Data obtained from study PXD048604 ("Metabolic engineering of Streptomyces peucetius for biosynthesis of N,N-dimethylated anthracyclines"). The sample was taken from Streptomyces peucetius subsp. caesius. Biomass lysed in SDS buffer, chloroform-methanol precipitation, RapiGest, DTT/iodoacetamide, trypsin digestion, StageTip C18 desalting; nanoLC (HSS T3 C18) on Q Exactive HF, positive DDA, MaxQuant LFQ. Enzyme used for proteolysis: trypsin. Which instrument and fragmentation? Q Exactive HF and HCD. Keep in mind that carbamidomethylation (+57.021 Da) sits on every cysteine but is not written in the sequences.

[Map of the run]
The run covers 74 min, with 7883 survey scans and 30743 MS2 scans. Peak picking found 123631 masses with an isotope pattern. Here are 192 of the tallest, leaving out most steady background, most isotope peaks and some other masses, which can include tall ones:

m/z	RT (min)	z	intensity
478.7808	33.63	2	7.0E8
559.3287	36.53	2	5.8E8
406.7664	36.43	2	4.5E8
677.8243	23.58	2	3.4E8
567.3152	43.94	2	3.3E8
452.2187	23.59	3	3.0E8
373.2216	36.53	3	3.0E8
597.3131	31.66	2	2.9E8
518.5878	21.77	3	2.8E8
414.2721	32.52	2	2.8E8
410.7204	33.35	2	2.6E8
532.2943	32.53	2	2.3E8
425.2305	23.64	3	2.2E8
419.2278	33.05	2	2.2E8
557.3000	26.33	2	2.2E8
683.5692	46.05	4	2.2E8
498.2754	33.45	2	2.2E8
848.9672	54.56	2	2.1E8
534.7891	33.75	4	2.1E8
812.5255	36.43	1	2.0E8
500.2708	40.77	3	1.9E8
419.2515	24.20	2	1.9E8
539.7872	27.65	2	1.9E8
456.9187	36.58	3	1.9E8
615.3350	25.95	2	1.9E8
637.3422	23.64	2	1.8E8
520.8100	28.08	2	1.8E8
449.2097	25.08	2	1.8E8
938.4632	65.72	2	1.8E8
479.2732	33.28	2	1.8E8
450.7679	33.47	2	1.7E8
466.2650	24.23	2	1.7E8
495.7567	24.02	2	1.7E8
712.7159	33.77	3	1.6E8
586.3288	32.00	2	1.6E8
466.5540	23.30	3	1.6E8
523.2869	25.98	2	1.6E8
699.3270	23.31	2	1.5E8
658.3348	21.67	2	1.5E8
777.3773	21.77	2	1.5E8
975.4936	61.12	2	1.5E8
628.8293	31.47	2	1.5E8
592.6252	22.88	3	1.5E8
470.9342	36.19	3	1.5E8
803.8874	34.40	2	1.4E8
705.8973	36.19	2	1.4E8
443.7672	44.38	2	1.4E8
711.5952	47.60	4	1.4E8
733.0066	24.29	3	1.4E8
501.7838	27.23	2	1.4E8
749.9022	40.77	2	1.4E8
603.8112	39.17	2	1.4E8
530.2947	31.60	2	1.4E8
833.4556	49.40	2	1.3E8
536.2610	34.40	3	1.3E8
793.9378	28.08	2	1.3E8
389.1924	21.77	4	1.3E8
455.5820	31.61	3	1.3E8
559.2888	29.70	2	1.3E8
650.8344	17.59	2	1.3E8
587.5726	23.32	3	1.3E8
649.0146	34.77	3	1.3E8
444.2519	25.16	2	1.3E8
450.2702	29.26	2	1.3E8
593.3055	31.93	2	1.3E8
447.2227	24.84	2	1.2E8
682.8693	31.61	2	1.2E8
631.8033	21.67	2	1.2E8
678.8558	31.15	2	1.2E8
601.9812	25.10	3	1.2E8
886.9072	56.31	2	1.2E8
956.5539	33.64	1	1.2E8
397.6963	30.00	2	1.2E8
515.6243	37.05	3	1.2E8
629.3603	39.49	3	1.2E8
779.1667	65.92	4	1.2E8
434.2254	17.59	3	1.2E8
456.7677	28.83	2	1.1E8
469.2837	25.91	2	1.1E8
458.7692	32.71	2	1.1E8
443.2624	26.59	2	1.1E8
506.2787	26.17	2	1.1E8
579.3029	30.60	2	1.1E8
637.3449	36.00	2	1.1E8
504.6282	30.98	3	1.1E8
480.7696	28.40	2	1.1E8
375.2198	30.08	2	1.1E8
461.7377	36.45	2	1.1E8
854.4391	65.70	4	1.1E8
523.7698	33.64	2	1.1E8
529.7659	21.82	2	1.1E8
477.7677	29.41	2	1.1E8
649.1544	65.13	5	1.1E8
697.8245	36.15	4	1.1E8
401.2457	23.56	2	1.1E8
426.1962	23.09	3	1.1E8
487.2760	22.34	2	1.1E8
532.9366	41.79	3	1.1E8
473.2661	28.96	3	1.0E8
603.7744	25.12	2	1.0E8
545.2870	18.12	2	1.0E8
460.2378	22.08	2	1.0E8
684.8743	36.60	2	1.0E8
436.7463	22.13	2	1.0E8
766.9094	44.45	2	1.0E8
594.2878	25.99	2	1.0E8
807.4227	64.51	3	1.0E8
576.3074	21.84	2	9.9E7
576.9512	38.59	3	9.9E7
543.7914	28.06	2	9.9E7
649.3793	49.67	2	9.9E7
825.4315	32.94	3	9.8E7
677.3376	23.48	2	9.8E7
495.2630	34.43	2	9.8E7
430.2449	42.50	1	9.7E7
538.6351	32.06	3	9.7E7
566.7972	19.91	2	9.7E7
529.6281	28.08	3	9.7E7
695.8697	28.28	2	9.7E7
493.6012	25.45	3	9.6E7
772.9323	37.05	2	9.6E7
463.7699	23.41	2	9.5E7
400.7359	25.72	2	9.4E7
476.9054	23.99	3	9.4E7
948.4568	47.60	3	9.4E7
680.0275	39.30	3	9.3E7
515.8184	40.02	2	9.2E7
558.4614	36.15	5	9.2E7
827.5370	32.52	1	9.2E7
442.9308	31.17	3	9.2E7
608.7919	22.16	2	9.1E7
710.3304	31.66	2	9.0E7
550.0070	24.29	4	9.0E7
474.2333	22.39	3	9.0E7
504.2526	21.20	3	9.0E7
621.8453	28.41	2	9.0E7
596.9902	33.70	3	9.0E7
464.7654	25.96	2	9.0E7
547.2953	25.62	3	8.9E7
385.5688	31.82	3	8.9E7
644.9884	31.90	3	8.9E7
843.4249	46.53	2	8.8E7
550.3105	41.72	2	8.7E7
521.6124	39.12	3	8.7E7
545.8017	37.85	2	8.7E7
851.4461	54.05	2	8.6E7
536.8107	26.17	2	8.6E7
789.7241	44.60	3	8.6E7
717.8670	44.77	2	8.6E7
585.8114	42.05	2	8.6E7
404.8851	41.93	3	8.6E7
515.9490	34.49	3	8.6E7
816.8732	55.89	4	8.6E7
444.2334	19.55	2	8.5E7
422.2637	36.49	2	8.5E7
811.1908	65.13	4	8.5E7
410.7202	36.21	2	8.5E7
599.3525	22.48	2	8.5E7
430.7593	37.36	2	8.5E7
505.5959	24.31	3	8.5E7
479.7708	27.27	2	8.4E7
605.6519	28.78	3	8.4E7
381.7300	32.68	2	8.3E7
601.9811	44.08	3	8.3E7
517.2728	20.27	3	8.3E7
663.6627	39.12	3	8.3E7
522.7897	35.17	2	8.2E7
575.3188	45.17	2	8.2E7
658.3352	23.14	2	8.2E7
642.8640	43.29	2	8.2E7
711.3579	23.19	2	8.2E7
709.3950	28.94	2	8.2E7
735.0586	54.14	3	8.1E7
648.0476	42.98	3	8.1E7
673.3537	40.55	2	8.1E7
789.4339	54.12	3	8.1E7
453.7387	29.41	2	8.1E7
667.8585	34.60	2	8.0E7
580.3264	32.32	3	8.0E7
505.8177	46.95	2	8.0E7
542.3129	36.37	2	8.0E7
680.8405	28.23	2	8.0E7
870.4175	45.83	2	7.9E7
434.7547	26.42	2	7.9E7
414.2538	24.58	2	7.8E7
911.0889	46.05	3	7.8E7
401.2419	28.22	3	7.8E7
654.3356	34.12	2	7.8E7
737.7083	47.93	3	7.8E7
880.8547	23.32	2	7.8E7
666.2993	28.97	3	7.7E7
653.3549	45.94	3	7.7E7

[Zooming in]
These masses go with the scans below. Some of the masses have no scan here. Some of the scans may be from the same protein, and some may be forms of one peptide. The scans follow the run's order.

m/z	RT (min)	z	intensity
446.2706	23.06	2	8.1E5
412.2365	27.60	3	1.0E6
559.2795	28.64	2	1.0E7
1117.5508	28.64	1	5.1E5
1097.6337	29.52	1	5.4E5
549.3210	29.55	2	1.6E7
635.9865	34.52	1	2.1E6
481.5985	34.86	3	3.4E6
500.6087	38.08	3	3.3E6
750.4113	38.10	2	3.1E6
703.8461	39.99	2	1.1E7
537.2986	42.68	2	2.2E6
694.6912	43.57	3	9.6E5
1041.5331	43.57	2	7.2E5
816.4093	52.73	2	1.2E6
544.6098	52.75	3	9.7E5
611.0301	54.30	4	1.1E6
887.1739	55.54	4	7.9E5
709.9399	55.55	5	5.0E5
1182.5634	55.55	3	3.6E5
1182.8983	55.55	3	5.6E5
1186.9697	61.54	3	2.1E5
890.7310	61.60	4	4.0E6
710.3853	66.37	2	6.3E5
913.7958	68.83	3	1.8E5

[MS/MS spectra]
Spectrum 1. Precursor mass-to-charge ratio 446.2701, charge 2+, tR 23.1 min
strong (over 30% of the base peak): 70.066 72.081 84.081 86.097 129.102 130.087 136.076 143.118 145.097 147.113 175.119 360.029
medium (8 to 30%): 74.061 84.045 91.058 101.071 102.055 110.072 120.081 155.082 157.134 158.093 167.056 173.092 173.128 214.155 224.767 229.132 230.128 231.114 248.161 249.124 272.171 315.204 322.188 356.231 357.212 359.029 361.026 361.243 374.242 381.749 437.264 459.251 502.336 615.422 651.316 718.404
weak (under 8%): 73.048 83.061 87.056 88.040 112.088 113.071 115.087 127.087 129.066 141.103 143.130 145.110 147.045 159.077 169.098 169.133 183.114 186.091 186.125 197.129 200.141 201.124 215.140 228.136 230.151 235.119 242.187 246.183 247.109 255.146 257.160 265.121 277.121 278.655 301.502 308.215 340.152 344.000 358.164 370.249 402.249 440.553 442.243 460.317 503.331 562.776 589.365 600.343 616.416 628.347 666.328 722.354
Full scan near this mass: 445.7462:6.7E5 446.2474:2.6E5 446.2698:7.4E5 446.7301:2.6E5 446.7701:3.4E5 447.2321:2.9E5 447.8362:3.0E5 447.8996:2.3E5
Shortlist: {"EFIKQVK": "fairly confident"}
Protein: Signal recognition particle protein (ffh, A0ABY6IG31)
Interpreted peaks:
imm(V): 72.081
imm(E-H2O): 84.045
imm(K-NH3): 84.081
imm(L/I): 86.097
imm(Q): 101.071
a1: 102.055
imm(F): 120.081
y1-H2O: 129.102
y1-NH3: 130.087
y1: 147.113
y2: 246.183
a2: 249.124
b2: 277.121
y5++: 308.215
y3-H2O: 356.231
y3-NH3: 357.212
int IKQ: 370.249
y3: 374.242
y6++: 381.749
precursor-H2O++: 437.264
y4: 502.336
y5: 615.422
b5-H2O: 628.347

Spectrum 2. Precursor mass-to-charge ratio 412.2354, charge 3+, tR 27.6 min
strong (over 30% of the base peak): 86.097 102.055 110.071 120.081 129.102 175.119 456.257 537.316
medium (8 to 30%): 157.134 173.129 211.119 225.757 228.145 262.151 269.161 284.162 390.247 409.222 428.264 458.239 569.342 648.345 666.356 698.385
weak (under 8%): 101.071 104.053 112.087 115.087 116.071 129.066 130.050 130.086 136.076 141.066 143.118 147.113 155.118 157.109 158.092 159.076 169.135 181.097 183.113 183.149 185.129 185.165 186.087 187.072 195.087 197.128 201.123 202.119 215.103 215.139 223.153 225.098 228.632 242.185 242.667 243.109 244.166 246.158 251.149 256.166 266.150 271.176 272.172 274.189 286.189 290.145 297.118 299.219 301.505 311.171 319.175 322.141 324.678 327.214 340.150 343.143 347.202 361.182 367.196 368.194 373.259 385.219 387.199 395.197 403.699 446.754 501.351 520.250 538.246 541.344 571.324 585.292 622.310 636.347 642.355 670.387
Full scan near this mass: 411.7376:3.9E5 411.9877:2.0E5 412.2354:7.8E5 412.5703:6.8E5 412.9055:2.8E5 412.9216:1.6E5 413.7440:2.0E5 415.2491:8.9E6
Shortlist: {"ARVEIEFSRK": "confident"}
Interpreted peaks:
imm(L/I): 86.097
imm(E): 102.055
imm(R-NH3): 112.087
imm(F): 120.081
y1-H2O: 129.102
y1-NH3: 130.086
y1: 147.113
b2-NH3: 211.119
b2: 228.145
b4++: 228.632
y4++: 269.161
y2-NH3: 286.189
a3: 299.219
y5-H2O++: 324.678
b3: 327.214
int RVE: 385.219
y3: 390.247
a4: 428.264
b4: 456.257
int EFSR: 520.250
y4: 537.316
a5: 541.344
b5: 569.342
y5-H2O: 648.345
y5: 666.356
a6: 670.387
b6: 698.385

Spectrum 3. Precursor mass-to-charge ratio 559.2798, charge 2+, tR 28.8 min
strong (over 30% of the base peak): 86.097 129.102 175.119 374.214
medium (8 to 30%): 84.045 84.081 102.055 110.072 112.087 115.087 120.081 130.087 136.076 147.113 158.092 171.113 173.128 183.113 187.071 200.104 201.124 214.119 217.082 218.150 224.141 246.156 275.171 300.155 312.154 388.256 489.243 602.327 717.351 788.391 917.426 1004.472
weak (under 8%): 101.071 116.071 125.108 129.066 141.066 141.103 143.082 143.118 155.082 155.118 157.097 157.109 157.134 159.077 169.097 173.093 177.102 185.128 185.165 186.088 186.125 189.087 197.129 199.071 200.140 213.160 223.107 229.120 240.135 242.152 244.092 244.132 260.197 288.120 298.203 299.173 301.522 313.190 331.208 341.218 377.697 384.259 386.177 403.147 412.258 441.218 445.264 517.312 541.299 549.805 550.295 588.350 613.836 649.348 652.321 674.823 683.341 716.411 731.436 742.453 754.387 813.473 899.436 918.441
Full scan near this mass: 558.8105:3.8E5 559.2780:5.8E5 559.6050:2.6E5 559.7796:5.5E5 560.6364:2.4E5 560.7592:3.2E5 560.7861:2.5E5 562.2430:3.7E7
Shortlist: {"LSEADIDGAAR": "confident"}
Protein: Signal recognition particle protein (ffh, A0ABY6IG31)
Interpreted peaks:
imm(E-H2O): 84.045
imm(L/I): 86.097
imm(E): 102.055
imm(R-NH3): 112.087
y1-H2O: 157.109
y1-NH3: 158.092
a2: 173.128
y1: 175.119
b2-H2O: 183.113
int GAA: 200.104
b2: 201.124
int DGA: 244.092
y2: 246.156
int SEA: 288.120
int ADI: 300.155
b3-H2O: 312.154
y4: 374.214
int SEAD: 403.147
y5: 489.243
y6: 602.327
y7: 717.351
y8: 788.391
y9: 917.426
y10: 1004.472

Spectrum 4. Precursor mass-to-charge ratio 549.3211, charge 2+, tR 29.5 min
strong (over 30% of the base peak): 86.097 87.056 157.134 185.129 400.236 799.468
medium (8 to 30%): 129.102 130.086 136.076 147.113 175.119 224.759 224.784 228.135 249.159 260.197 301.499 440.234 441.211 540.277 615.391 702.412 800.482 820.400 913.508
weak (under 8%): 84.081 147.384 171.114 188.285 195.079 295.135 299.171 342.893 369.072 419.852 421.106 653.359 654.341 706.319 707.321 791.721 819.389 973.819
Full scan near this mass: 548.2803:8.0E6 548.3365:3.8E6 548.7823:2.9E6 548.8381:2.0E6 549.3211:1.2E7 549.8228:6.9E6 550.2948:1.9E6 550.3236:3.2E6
Shortlist: {"ALNPSQQVIK": "confident"}
Protein: Signal recognition particle protein (ffh, A0ABY6IG31)
Interpreted peaks:
imm(K-NH3): 84.081
imm(L/I): 86.097
imm(N): 87.056
y1-H2O: 129.102
y1-NH3: 130.086
y1: 147.113
a2: 157.134
b2: 185.129
int LN: 228.135
y2: 260.197
b3: 299.171
y7++: 400.236
int PSQQ: 441.211
int PSQQV: 540.277
int PSQQVI: 653.359
y6: 702.412
y7: 799.468
y8: 913.508

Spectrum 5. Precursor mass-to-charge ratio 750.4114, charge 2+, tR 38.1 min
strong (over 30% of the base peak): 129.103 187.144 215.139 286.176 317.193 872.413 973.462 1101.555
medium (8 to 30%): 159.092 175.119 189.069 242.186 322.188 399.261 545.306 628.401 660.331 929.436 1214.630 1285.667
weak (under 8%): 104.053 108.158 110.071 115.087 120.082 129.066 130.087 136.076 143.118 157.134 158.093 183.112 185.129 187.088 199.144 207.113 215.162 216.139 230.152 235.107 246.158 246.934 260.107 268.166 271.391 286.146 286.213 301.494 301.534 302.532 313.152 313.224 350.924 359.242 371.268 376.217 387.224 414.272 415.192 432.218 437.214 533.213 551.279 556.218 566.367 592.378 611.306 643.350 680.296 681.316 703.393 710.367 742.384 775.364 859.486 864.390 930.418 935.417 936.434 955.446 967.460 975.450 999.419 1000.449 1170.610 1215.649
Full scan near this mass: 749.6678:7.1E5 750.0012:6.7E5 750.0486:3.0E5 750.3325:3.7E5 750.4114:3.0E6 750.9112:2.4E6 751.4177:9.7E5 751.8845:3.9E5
Shortlist: {"TLALKTPDDLDAAR": "confident"}
Protein: Malonyl CoA-acyl carrier protein transacylase (OGH68_10880, A0ABY6I4P2)
Interpreted peaks:
int LA-CO: 157.134
y1-NH3: 158.093
y1: 175.119
int LA: 185.129
a2: 187.144
b2: 215.139
int KT: 230.152
int LK: 242.186
y2: 246.158
b3-H2O: 268.166
b3: 286.176
int ALK: 313.224
y3: 317.193
a4: 371.268
b4: 399.261
int ALKT: 414.272
y4-NH3: 415.192
y4: 432.218
y5: 545.306
y10++: 551.279
b6: 628.401
y12++: 643.350
y6: 660.331
y7: 775.364
y8: 872.413
y9-H2O: 955.446
y9: 973.462
y10: 1101.555
y11: 1214.630
y12: 1285.667
Probably mixed in: MGAWSADSKTNVATM(+15.99)GADDFR (3+, m/z 749.67): b2 189.069, b3 260.107, y2 322.188, y3 437.214, y6 680.296, y9 999.419

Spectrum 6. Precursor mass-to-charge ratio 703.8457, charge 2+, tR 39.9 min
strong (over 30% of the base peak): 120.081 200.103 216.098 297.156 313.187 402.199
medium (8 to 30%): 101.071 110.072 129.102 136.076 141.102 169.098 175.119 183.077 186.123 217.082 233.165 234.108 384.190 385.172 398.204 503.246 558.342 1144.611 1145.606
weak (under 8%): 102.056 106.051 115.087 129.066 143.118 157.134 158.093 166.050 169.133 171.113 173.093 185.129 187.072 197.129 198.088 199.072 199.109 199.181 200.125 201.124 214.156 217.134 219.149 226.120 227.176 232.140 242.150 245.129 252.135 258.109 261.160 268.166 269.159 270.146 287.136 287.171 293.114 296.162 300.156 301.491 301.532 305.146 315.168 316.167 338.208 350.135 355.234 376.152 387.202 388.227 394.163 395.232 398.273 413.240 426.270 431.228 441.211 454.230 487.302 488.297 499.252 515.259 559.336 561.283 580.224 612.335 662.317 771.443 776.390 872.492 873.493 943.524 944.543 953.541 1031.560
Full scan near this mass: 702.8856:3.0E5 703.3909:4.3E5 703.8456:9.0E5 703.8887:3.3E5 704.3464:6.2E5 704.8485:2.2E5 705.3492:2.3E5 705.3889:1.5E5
Shortlist: no peptide assigned

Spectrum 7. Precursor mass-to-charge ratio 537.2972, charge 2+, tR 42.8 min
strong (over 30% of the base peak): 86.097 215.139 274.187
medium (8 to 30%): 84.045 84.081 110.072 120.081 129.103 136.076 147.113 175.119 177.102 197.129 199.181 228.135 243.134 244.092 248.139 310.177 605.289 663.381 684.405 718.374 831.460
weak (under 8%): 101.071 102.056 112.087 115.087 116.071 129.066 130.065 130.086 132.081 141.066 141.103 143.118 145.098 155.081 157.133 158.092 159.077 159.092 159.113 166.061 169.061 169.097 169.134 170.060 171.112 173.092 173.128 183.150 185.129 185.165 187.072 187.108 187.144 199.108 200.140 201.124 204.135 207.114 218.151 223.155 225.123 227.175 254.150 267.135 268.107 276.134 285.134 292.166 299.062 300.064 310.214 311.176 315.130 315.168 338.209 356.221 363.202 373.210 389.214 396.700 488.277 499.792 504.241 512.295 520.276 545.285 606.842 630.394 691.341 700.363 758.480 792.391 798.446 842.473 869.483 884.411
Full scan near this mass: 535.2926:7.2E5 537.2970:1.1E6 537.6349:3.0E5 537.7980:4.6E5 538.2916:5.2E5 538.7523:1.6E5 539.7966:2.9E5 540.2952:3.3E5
Shortlist: {"ELLLTDDVR": "confident"}
Interpreted peaks:
imm(E-H2O): 84.045
imm(L/I): 86.097
a1: 102.056
imm(R-NH3): 112.087
y1-NH3: 158.092
y1: 175.119
int LL-CO: 199.181
a2: 215.139
b2-H2O: 225.123
int LL: 227.175
b2: 243.134
y2: 274.187
b3-H2O: 338.209
b3: 356.221
y3: 389.214
y4: 504.241
y5: 605.289
y6-H2O: 700.363
y6: 718.374
y7: 831.460

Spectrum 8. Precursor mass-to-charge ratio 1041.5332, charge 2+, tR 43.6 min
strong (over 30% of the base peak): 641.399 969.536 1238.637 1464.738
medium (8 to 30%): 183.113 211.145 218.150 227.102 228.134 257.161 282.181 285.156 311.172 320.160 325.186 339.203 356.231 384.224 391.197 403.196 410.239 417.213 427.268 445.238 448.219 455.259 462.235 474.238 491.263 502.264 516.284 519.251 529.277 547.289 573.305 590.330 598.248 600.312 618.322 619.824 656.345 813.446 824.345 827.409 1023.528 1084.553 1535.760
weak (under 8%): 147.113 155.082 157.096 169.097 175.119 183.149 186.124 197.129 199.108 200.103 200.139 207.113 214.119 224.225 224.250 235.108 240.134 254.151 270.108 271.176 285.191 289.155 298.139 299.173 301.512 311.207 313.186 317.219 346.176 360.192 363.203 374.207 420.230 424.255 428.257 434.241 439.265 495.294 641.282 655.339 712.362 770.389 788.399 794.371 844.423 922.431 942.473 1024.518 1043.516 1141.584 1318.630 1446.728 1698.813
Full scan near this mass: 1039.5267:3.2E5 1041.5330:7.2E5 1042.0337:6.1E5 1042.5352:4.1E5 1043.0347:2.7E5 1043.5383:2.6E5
Shortlist: {"AGVGVYAPEPGN(+0.98)GVGDPVQVAK": "confident"}
Protein: Signal recognition particle protein (ffh, A0ABY6IG31)
Interpreted peaks:
y1: 147.113
int PG: 155.082
int GV: 157.096
int AP: 169.097
int PV: 197.129
int PE-CO: 199.108
a3: 200.139
int YA-CO: 207.113
int GVG: 214.119
y2: 218.150
int PE: 227.102
b3: 228.134
int YA: 235.108
a4: 257.161
int PGN(+0.98): 270.108
b4: 285.156
int APE: 298.139
int QVA: 299.173
int GVGV: 313.186
y3: 317.219
int GVY: 320.160
int PVQ: 325.186
a5: 356.231
b5: 384.224
int GVYA: 391.197
int PVQV: 424.255
y4-H2O: 427.268
int PVQVA: 495.294
b6-H2O: 529.277
b6: 547.289
a7: 590.330
b7-H2O: 600.312
b7: 618.322
y13++: 619.824
y6: 641.399
y8: 813.446
b9: 844.423
y10: 969.536
y11: 1084.553
y12: 1141.584
y13: 1238.637
y15-H2O: 1446.728
y15: 1464.738
y16: 1535.760

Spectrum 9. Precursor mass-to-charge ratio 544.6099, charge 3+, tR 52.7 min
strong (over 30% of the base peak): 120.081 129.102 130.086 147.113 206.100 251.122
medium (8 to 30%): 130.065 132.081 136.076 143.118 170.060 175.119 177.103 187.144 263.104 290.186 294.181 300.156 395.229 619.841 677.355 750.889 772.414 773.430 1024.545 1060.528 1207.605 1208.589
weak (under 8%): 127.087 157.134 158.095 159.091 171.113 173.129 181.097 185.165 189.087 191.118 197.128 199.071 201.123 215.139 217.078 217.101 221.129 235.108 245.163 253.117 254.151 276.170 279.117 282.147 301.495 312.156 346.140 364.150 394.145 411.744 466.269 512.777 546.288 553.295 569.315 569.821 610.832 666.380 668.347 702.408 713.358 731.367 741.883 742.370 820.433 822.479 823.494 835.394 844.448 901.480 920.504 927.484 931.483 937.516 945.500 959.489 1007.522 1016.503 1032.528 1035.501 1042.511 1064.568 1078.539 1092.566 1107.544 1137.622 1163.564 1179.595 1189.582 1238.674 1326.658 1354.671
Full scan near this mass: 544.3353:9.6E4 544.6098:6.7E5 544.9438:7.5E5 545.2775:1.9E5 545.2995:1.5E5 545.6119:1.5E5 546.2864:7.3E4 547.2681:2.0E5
Shortlist: {"MFDTLSDRLSATFK": "confident"}
Protein: Signal recognition particle protein (ffh, A0ABY6IG31)
Interpreted peaks:
imm(F): 120.081
y1-H2O: 129.102
y1-NH3: 130.086
y1: 147.113
int LS-CO: 173.129
int TL-CO: 187.144
int TL-H2O: 197.128
int LS: 201.123
int TL: 215.139
int FD-CO: 235.108
a2: 251.122
int FD: 263.104
y2-H2O: 276.170
b2: 279.117
y2: 294.181
int FDT-H2O: 346.140
int FDT: 364.150
b3: 394.145
y3: 395.229
y7++: 411.744
y4: 466.269
y9++: 512.777
y5: 553.295
y10++: 569.315
y10++ iso1: 569.821
y11-H2O++: 610.832
y11++: 619.841
y6: 666.380
y12-H2O++: 668.347
y12++: 677.355
y13-H2O++: 741.883
y13-NH3++: 742.370
y13++: 750.889
y7: 822.479
y8: 937.516
y9-NH3: 1007.522
y9: 1024.545
y10: 1137.622
y11: 1238.674

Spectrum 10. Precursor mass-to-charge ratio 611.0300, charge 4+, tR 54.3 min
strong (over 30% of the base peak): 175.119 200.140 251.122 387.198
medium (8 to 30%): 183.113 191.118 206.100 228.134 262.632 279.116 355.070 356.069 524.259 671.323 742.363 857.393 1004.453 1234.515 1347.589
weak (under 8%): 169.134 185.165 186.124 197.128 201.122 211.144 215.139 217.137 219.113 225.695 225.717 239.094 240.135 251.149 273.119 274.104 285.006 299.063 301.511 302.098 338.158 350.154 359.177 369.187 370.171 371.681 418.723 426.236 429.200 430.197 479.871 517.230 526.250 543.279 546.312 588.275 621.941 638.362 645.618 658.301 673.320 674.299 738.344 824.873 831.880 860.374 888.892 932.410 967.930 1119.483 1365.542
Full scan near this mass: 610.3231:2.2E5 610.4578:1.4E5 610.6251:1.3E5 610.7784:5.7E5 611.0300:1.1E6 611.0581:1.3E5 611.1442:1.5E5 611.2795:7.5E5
Shortlist: {"NVM(+15.99)FASNGEKLDDFDAFHPDR": "confident"}
Protein: Signal recognition particle protein (ffh, A0ABY6IG31)
Interpreted peaks:
y1: 175.119
a2: 186.124
y4++: 262.632
y2-NH3: 273.119
y3-H2O: 369.187
y3-NH3: 370.171
y6++: 371.681
y3: 387.198
y7++: 429.200
y4: 524.259
y5: 671.323
y11++: 674.299
y12++: 738.344
y6: 742.363
y7: 857.393
y8: 1004.453
y9: 1119.483
y10: 1234.515
y11: 1347.589

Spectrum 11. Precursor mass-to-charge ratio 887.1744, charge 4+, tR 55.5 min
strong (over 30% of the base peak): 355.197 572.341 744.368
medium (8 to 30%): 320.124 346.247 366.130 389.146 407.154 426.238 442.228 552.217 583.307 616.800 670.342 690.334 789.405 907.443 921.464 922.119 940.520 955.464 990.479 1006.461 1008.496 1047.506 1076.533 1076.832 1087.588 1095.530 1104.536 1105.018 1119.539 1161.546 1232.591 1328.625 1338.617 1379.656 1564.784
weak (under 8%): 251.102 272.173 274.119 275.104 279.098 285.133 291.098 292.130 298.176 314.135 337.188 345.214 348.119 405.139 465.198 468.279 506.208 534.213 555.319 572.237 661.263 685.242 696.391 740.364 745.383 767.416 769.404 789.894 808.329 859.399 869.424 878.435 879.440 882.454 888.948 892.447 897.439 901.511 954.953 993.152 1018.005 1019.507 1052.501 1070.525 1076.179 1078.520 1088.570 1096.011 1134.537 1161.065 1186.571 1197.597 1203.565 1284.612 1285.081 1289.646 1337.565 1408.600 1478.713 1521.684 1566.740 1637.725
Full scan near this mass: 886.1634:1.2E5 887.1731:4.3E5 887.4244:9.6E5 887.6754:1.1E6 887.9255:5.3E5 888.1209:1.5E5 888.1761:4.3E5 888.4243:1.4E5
Shortlist: {"DGFSYDVSPEKIDLADTDVVFHSTYGDPEKAK": "confident"}
Interpreted peaks:
int SY: 251.102
int YD: 279.098
int FH: 285.133
a3: 292.130
int SPE: 314.135
b3: 320.124
int PEK-H2O: 337.188
y3: 346.247
int SYD-H2O: 348.119
int PEK: 355.197
int SYD: 366.130
b4-H2O: 389.146
b4: 407.154
int PEKA: 426.238
int SPEK: 442.228
int SYDV: 465.198
int PEKI: 468.279
b5-H2O: 552.217
y5-NH3: 555.319
y5: 572.341
int PEKID: 583.307
y11++: 616.800
y6-NH3: 670.342
b6: 685.242
y12++: 690.334
int PEKIDL: 696.391
y14++: 789.405
y24+++: 892.447
y16++: 897.439
y8: 907.443
y25+++: 921.464
y17++: 954.953
y18++: 990.479
y9: 1008.496
y29+++: 1076.179
y10-NH3: 1078.520
y10: 1095.530
y20-NH3++: 1096.011
y20++: 1104.536
y21++: 1161.065
y11: 1232.591
y23++: 1289.646
b12: 1338.617
y12: 1379.656
y13: 1478.713
b14: 1566.740

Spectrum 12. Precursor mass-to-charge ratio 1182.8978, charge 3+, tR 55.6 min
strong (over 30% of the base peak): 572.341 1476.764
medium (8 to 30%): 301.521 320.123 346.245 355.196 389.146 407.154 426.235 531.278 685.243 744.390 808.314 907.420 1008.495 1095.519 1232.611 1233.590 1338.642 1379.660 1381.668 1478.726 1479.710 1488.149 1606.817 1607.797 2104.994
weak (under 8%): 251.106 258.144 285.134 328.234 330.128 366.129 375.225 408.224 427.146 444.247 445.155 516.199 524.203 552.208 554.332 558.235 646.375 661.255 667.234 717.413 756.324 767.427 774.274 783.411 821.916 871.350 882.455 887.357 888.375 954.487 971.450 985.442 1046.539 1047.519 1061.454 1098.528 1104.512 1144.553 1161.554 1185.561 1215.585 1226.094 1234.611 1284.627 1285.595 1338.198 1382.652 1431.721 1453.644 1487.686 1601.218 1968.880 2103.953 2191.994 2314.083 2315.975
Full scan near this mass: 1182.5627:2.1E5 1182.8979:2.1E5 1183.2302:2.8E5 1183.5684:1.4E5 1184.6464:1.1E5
Shortlist: {"DGFSYDVSPEKIDLADTDVVFHSTYGDPEKAK isolated at M+1": "confident"}
Interpreted peaks:
int EK: 258.144
int FH: 285.134
b3: 320.123
y3-H2O: 328.234
y3: 346.245
int PEK: 355.196
int SYD: 366.129
b4-H2O: 389.146
b4: 407.154
int PEKA: 426.235
b5-H2O: 552.208
y5-H2O: 554.332
y5: 572.341
b6-H2O: 667.234
b6: 685.243
y7: 744.390
b8: 871.350
y9: 1008.495
y10: 1095.519
y20++: 1104.512
y11-NH3: 1215.585
b22++: 1226.094
y11: 1232.611
b12: 1338.642
y12: 1379.660
y25++: 1381.668
b13: 1453.644
y13: 1478.726
y27-H2O++: 1479.710
b27++: 1487.686
b18: 1968.880
b21: 2314.083

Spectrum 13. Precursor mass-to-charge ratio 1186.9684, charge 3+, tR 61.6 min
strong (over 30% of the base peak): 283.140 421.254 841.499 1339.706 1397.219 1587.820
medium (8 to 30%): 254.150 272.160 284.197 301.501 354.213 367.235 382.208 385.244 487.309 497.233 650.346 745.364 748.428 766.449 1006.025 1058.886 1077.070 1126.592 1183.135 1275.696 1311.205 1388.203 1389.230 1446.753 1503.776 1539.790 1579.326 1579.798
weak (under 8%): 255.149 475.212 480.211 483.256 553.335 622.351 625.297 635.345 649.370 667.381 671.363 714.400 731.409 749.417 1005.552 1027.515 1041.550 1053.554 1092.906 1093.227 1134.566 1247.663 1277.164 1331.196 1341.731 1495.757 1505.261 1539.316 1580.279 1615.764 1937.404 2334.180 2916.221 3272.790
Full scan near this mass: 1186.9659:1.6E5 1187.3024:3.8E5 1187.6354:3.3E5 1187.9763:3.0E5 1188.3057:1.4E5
Shortlist: {"LGLTPANVN(+0.98)GAGQIVAAGTAEQLAALAEDKPEGVRR": "fairly confident"}
Protein: Malonyl CoA-acyl carrier protein transacylase (OGH68_10880, A0ABY6I4P2)
Interpreted peaks:
int GLT-H2O: 254.150
int GLT: 272.160
int PAN: 283.140
b3: 284.197
b4-H2O: 367.235
int PANV: 382.208
b4: 385.244
y7++: 421.254
y4: 487.309
int PANVN(+0.98): 497.233
b6: 553.335
y11++: 635.345
b7-H2O: 649.370
b7-NH3: 650.346
b7: 667.381
b8-H2O: 748.428
b8-NH3: 749.417
b8: 766.449
y7: 841.499
y19++: 1006.025
y20++: 1041.550
y21++: 1077.070
y22++: 1126.592
y23++: 1183.135
y25++: 1275.696
y26++: 1311.205
y27-NH3++: 1331.196
y27++: 1339.706
y28-H2O++: 1388.203
y28++: 1397.219
y29++: 1446.753
y30++: 1503.776
y31++: 1539.316
y32-NH3++: 1579.326
y32++: 1587.820

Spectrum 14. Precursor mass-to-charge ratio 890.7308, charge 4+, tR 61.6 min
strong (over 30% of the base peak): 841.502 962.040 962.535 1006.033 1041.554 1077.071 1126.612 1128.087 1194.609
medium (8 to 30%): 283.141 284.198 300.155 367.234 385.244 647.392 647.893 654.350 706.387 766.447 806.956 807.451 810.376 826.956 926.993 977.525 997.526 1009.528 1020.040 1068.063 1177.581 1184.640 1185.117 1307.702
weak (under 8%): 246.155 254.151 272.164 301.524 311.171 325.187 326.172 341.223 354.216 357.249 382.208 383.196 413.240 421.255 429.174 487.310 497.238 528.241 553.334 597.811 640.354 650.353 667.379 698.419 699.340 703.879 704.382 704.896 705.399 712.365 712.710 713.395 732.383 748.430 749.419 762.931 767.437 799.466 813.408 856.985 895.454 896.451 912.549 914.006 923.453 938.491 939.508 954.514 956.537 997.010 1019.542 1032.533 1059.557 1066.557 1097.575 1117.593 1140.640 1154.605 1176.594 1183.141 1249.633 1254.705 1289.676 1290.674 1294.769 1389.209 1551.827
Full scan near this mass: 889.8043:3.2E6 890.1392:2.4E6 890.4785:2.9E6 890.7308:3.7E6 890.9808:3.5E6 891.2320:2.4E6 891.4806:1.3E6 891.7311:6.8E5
Shortlist: {"LGLTPANVN(+0.98)GAGQIVAAGTAEQLAALAEDKPEGVRR isolated at M+1": "fairly confident"}
Protein: Malonyl CoA-acyl carrier protein transacylase (OGH68_10880, A0ABY6I4P2)
Interpreted peaks:
int PAN: 283.141
b3: 284.198
a4: 357.249
b4-H2O: 367.234
int PANV: 382.208
int PEGV: 383.196
b4: 385.244
y7++: 421.255
y4: 487.310
int PANVN(+0.98): 497.238
b6: 553.334
b7-NH3: 650.353
b7: 667.379
y13++: 706.387
y6: 713.395
b8-H2O: 748.430
b8-NH3: 749.419
y14++: 762.931
b8: 766.447
y15++: 826.956
y7: 841.502
y17++: 926.993
b10: 938.491
y8-NH3: 939.508
y8: 956.537
y18++: 977.525
y19-NH3++: 997.526
y19++: 1006.033
b11: 1009.528
y20-H2O++: 1032.533
y20++: 1041.554
b12: 1066.557
y21-H2O++: 1068.063
y21++: 1077.071
y22-H2O++: 1117.593
y22++: 1126.612
b13-H2O: 1176.594
b13-NH3: 1177.581
y23++: 1183.141
b13: 1194.609
b14-H2O: 1289.676
b14-NH3: 1290.674
b14: 1307.702

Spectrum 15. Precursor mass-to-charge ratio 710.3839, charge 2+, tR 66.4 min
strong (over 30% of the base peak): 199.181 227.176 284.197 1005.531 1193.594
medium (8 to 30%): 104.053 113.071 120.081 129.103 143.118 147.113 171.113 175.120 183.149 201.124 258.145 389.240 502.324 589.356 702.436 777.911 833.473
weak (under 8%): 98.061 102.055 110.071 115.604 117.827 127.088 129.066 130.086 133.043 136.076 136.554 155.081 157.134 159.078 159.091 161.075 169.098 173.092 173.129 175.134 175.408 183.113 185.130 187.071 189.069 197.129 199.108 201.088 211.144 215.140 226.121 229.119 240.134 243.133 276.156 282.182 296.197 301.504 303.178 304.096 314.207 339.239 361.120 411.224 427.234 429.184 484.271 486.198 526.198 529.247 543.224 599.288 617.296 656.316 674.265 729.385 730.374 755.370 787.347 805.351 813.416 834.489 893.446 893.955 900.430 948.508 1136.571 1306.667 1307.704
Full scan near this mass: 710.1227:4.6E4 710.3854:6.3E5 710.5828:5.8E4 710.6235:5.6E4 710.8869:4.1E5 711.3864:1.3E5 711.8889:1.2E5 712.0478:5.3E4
Shortlist: {"ILGMGDMLSLIEK": "confident"}
Protein: Signal recognition particle protein (ffh, A0ABY6IG31)
Interpreted peaks:
imm(E): 102.055
imm(M): 104.053
y1-H2O: 129.103
y1-NH3: 130.086
int LG-CO: 143.118
y1: 147.113
int GM-CO: 161.075
int LG: 171.113
int LS-CO: 173.129
int LS-H2O: 183.113
int GM: 189.069
a2: 199.181
int LS: 201.124
int IE-CO: 215.140
b2: 227.176
int IE: 243.133
y2-H2O: 258.145
y2: 276.156
b3: 284.197
int LSL-H2O: 296.197
int MGD: 304.096
int LSL: 314.207
int GMGD: 361.120
y3: 389.240
y4: 502.324
y5: 589.356
y6: 702.436
b9-H2O: 900.430
y8: 948.508
y9: 1005.531
y10: 1136.571
y11: 1193.594
y12: 1306.667

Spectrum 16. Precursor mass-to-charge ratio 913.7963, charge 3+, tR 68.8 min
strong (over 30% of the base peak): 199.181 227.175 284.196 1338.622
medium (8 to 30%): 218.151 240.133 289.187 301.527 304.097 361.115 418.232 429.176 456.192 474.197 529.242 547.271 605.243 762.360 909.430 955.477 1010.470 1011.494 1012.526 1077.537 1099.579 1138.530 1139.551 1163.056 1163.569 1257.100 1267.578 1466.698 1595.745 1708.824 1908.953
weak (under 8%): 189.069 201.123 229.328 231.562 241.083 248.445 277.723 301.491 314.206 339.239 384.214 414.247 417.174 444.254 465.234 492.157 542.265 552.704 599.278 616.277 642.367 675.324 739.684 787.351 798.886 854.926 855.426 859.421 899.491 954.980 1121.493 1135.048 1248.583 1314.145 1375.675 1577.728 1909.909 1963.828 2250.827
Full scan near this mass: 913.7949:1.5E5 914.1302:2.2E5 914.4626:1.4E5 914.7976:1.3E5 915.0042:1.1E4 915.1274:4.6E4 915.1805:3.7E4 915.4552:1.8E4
Relative to scan 15, this peptide measures about 1319.61 Da heavier. Shared peaks include scan 15's b2 and b3. Moved by the same mass: scan 15's y1 to 1466.698 (y13 here), y2 to 1595.745 (y14 here), y3 to 1708.824 (y15 here), y5 to 1908.953 (y17 here).
Shortlist: {"ILGMGDMLSLIEKAEQTFSQEEAAK": "confident"}
Protein: Signal recognition particle protein (ffh, A0ABY6IG31)
Interpreted peaks:
int GM: 189.069
a2: 199.181
y2-NH3: 201.123
y2: 218.151
b2: 227.175
b3: 284.196
y3: 289.187
int MGD: 304.097
int LSL: 314.206
int GMGD: 361.115
y4: 418.232
y5: 547.271
y6: 675.324
y7: 762.360
y15++: 854.926
y15++ iso1: 855.426
y8: 909.430
y17++: 954.980
y17++ iso1: 955.477
y9: 1010.470
y10-NH3: 1121.493
y10: 1138.530
y21++: 1163.056
y23-NH3++: 1248.583
y23++: 1257.100
y11: 1267.578
y12: 1338.622
y13: 1466.698
y14-H2O: 1577.728
y14: 1595.745
y15: 1708.824
y17: 1908.953

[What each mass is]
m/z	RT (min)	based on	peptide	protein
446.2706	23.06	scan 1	EFIKQVK	ffh
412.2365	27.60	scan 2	ARVEIEFSRK	-
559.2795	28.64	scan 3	LSEADIDGAAR	ffh
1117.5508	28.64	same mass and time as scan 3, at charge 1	LSEADIDGAAR	ffh
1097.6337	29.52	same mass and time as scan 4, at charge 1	ALNPSQQVIK	ffh
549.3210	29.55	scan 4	ALNPSQQVIK	ffh
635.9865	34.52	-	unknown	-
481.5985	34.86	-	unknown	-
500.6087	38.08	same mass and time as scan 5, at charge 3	TLALKTPDDLDAAR	Malonyl CoA-acyl carrier protein transacylase (A0ABY6I4P2)
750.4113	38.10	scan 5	TLALKTPDDLDAAR	Malonyl CoA-acyl carrier protein transacylase (A0ABY6I4P2)
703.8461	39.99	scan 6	unknown	-
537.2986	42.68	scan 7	ELLLTDDVR	-
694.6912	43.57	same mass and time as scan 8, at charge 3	AGVGVYAPEPGN(+0.98)GVGDPVQVAK	ffh
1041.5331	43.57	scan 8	AGVGVYAPEPGN(+0.98)GVGDPVQVAK	ffh
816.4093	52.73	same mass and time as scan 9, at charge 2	MFDTLSDRLSATFK	ffh
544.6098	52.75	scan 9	MFDTLSDRLSATFK	ffh
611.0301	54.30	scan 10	NVM(+15.99)FASNGEKLDDFDAFHPDR	ffh
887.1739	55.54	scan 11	DGFSYDVSPEKIDLADTDVVFHSTYGDPEKAK	-
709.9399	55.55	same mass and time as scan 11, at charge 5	DGFSYDVSPEKIDLADTDVVFHSTYGDPEKAK	-
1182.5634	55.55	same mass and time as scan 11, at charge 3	DGFSYDVSPEKIDLADTDVVFHSTYGDPEKAK	-
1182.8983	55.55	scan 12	DGFSYDVSPEKIDLADTDVVFHSTYGDPEKAK isolated at M+1	-
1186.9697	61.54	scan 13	LGLTPANVN(+0.98)GAGQIVAAGTAEQLAALAEDKPEGVRR	Malonyl CoA-acyl carrier protein transacylase (A0ABY6I4P2)
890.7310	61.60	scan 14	LGLTPANVN(+0.98)GAGQIVAAGTAEQLAALAEDKPEGVRR isolated at M+1	Malonyl CoA-acyl carrier protein transacylase (A0ABY6I4P2)
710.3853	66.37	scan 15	ILGMGDMLSLIEK	ffh
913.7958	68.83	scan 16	ILGMGDMLSLIEKAEQTFSQEEAAK	ffh

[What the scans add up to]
- Scans 1, 3, 4, 8, 9, 10, 15 and 16: 8 peptides of Signal recognition particle protein (ffh, A0ABY6IG31). These scans cover residues 1-14, 22-32, 50-56, 67-76, 154-175, 271-291 and 296-320 of its 516 residues.
- Scans 5, 13 and 14: 2 peptides of Malonyl CoA-acyl carrier protein transacylase (OGH68_10880, A0ABY6I4P2). These scans cover residues 144-179 and 283-296 of its 305 residues.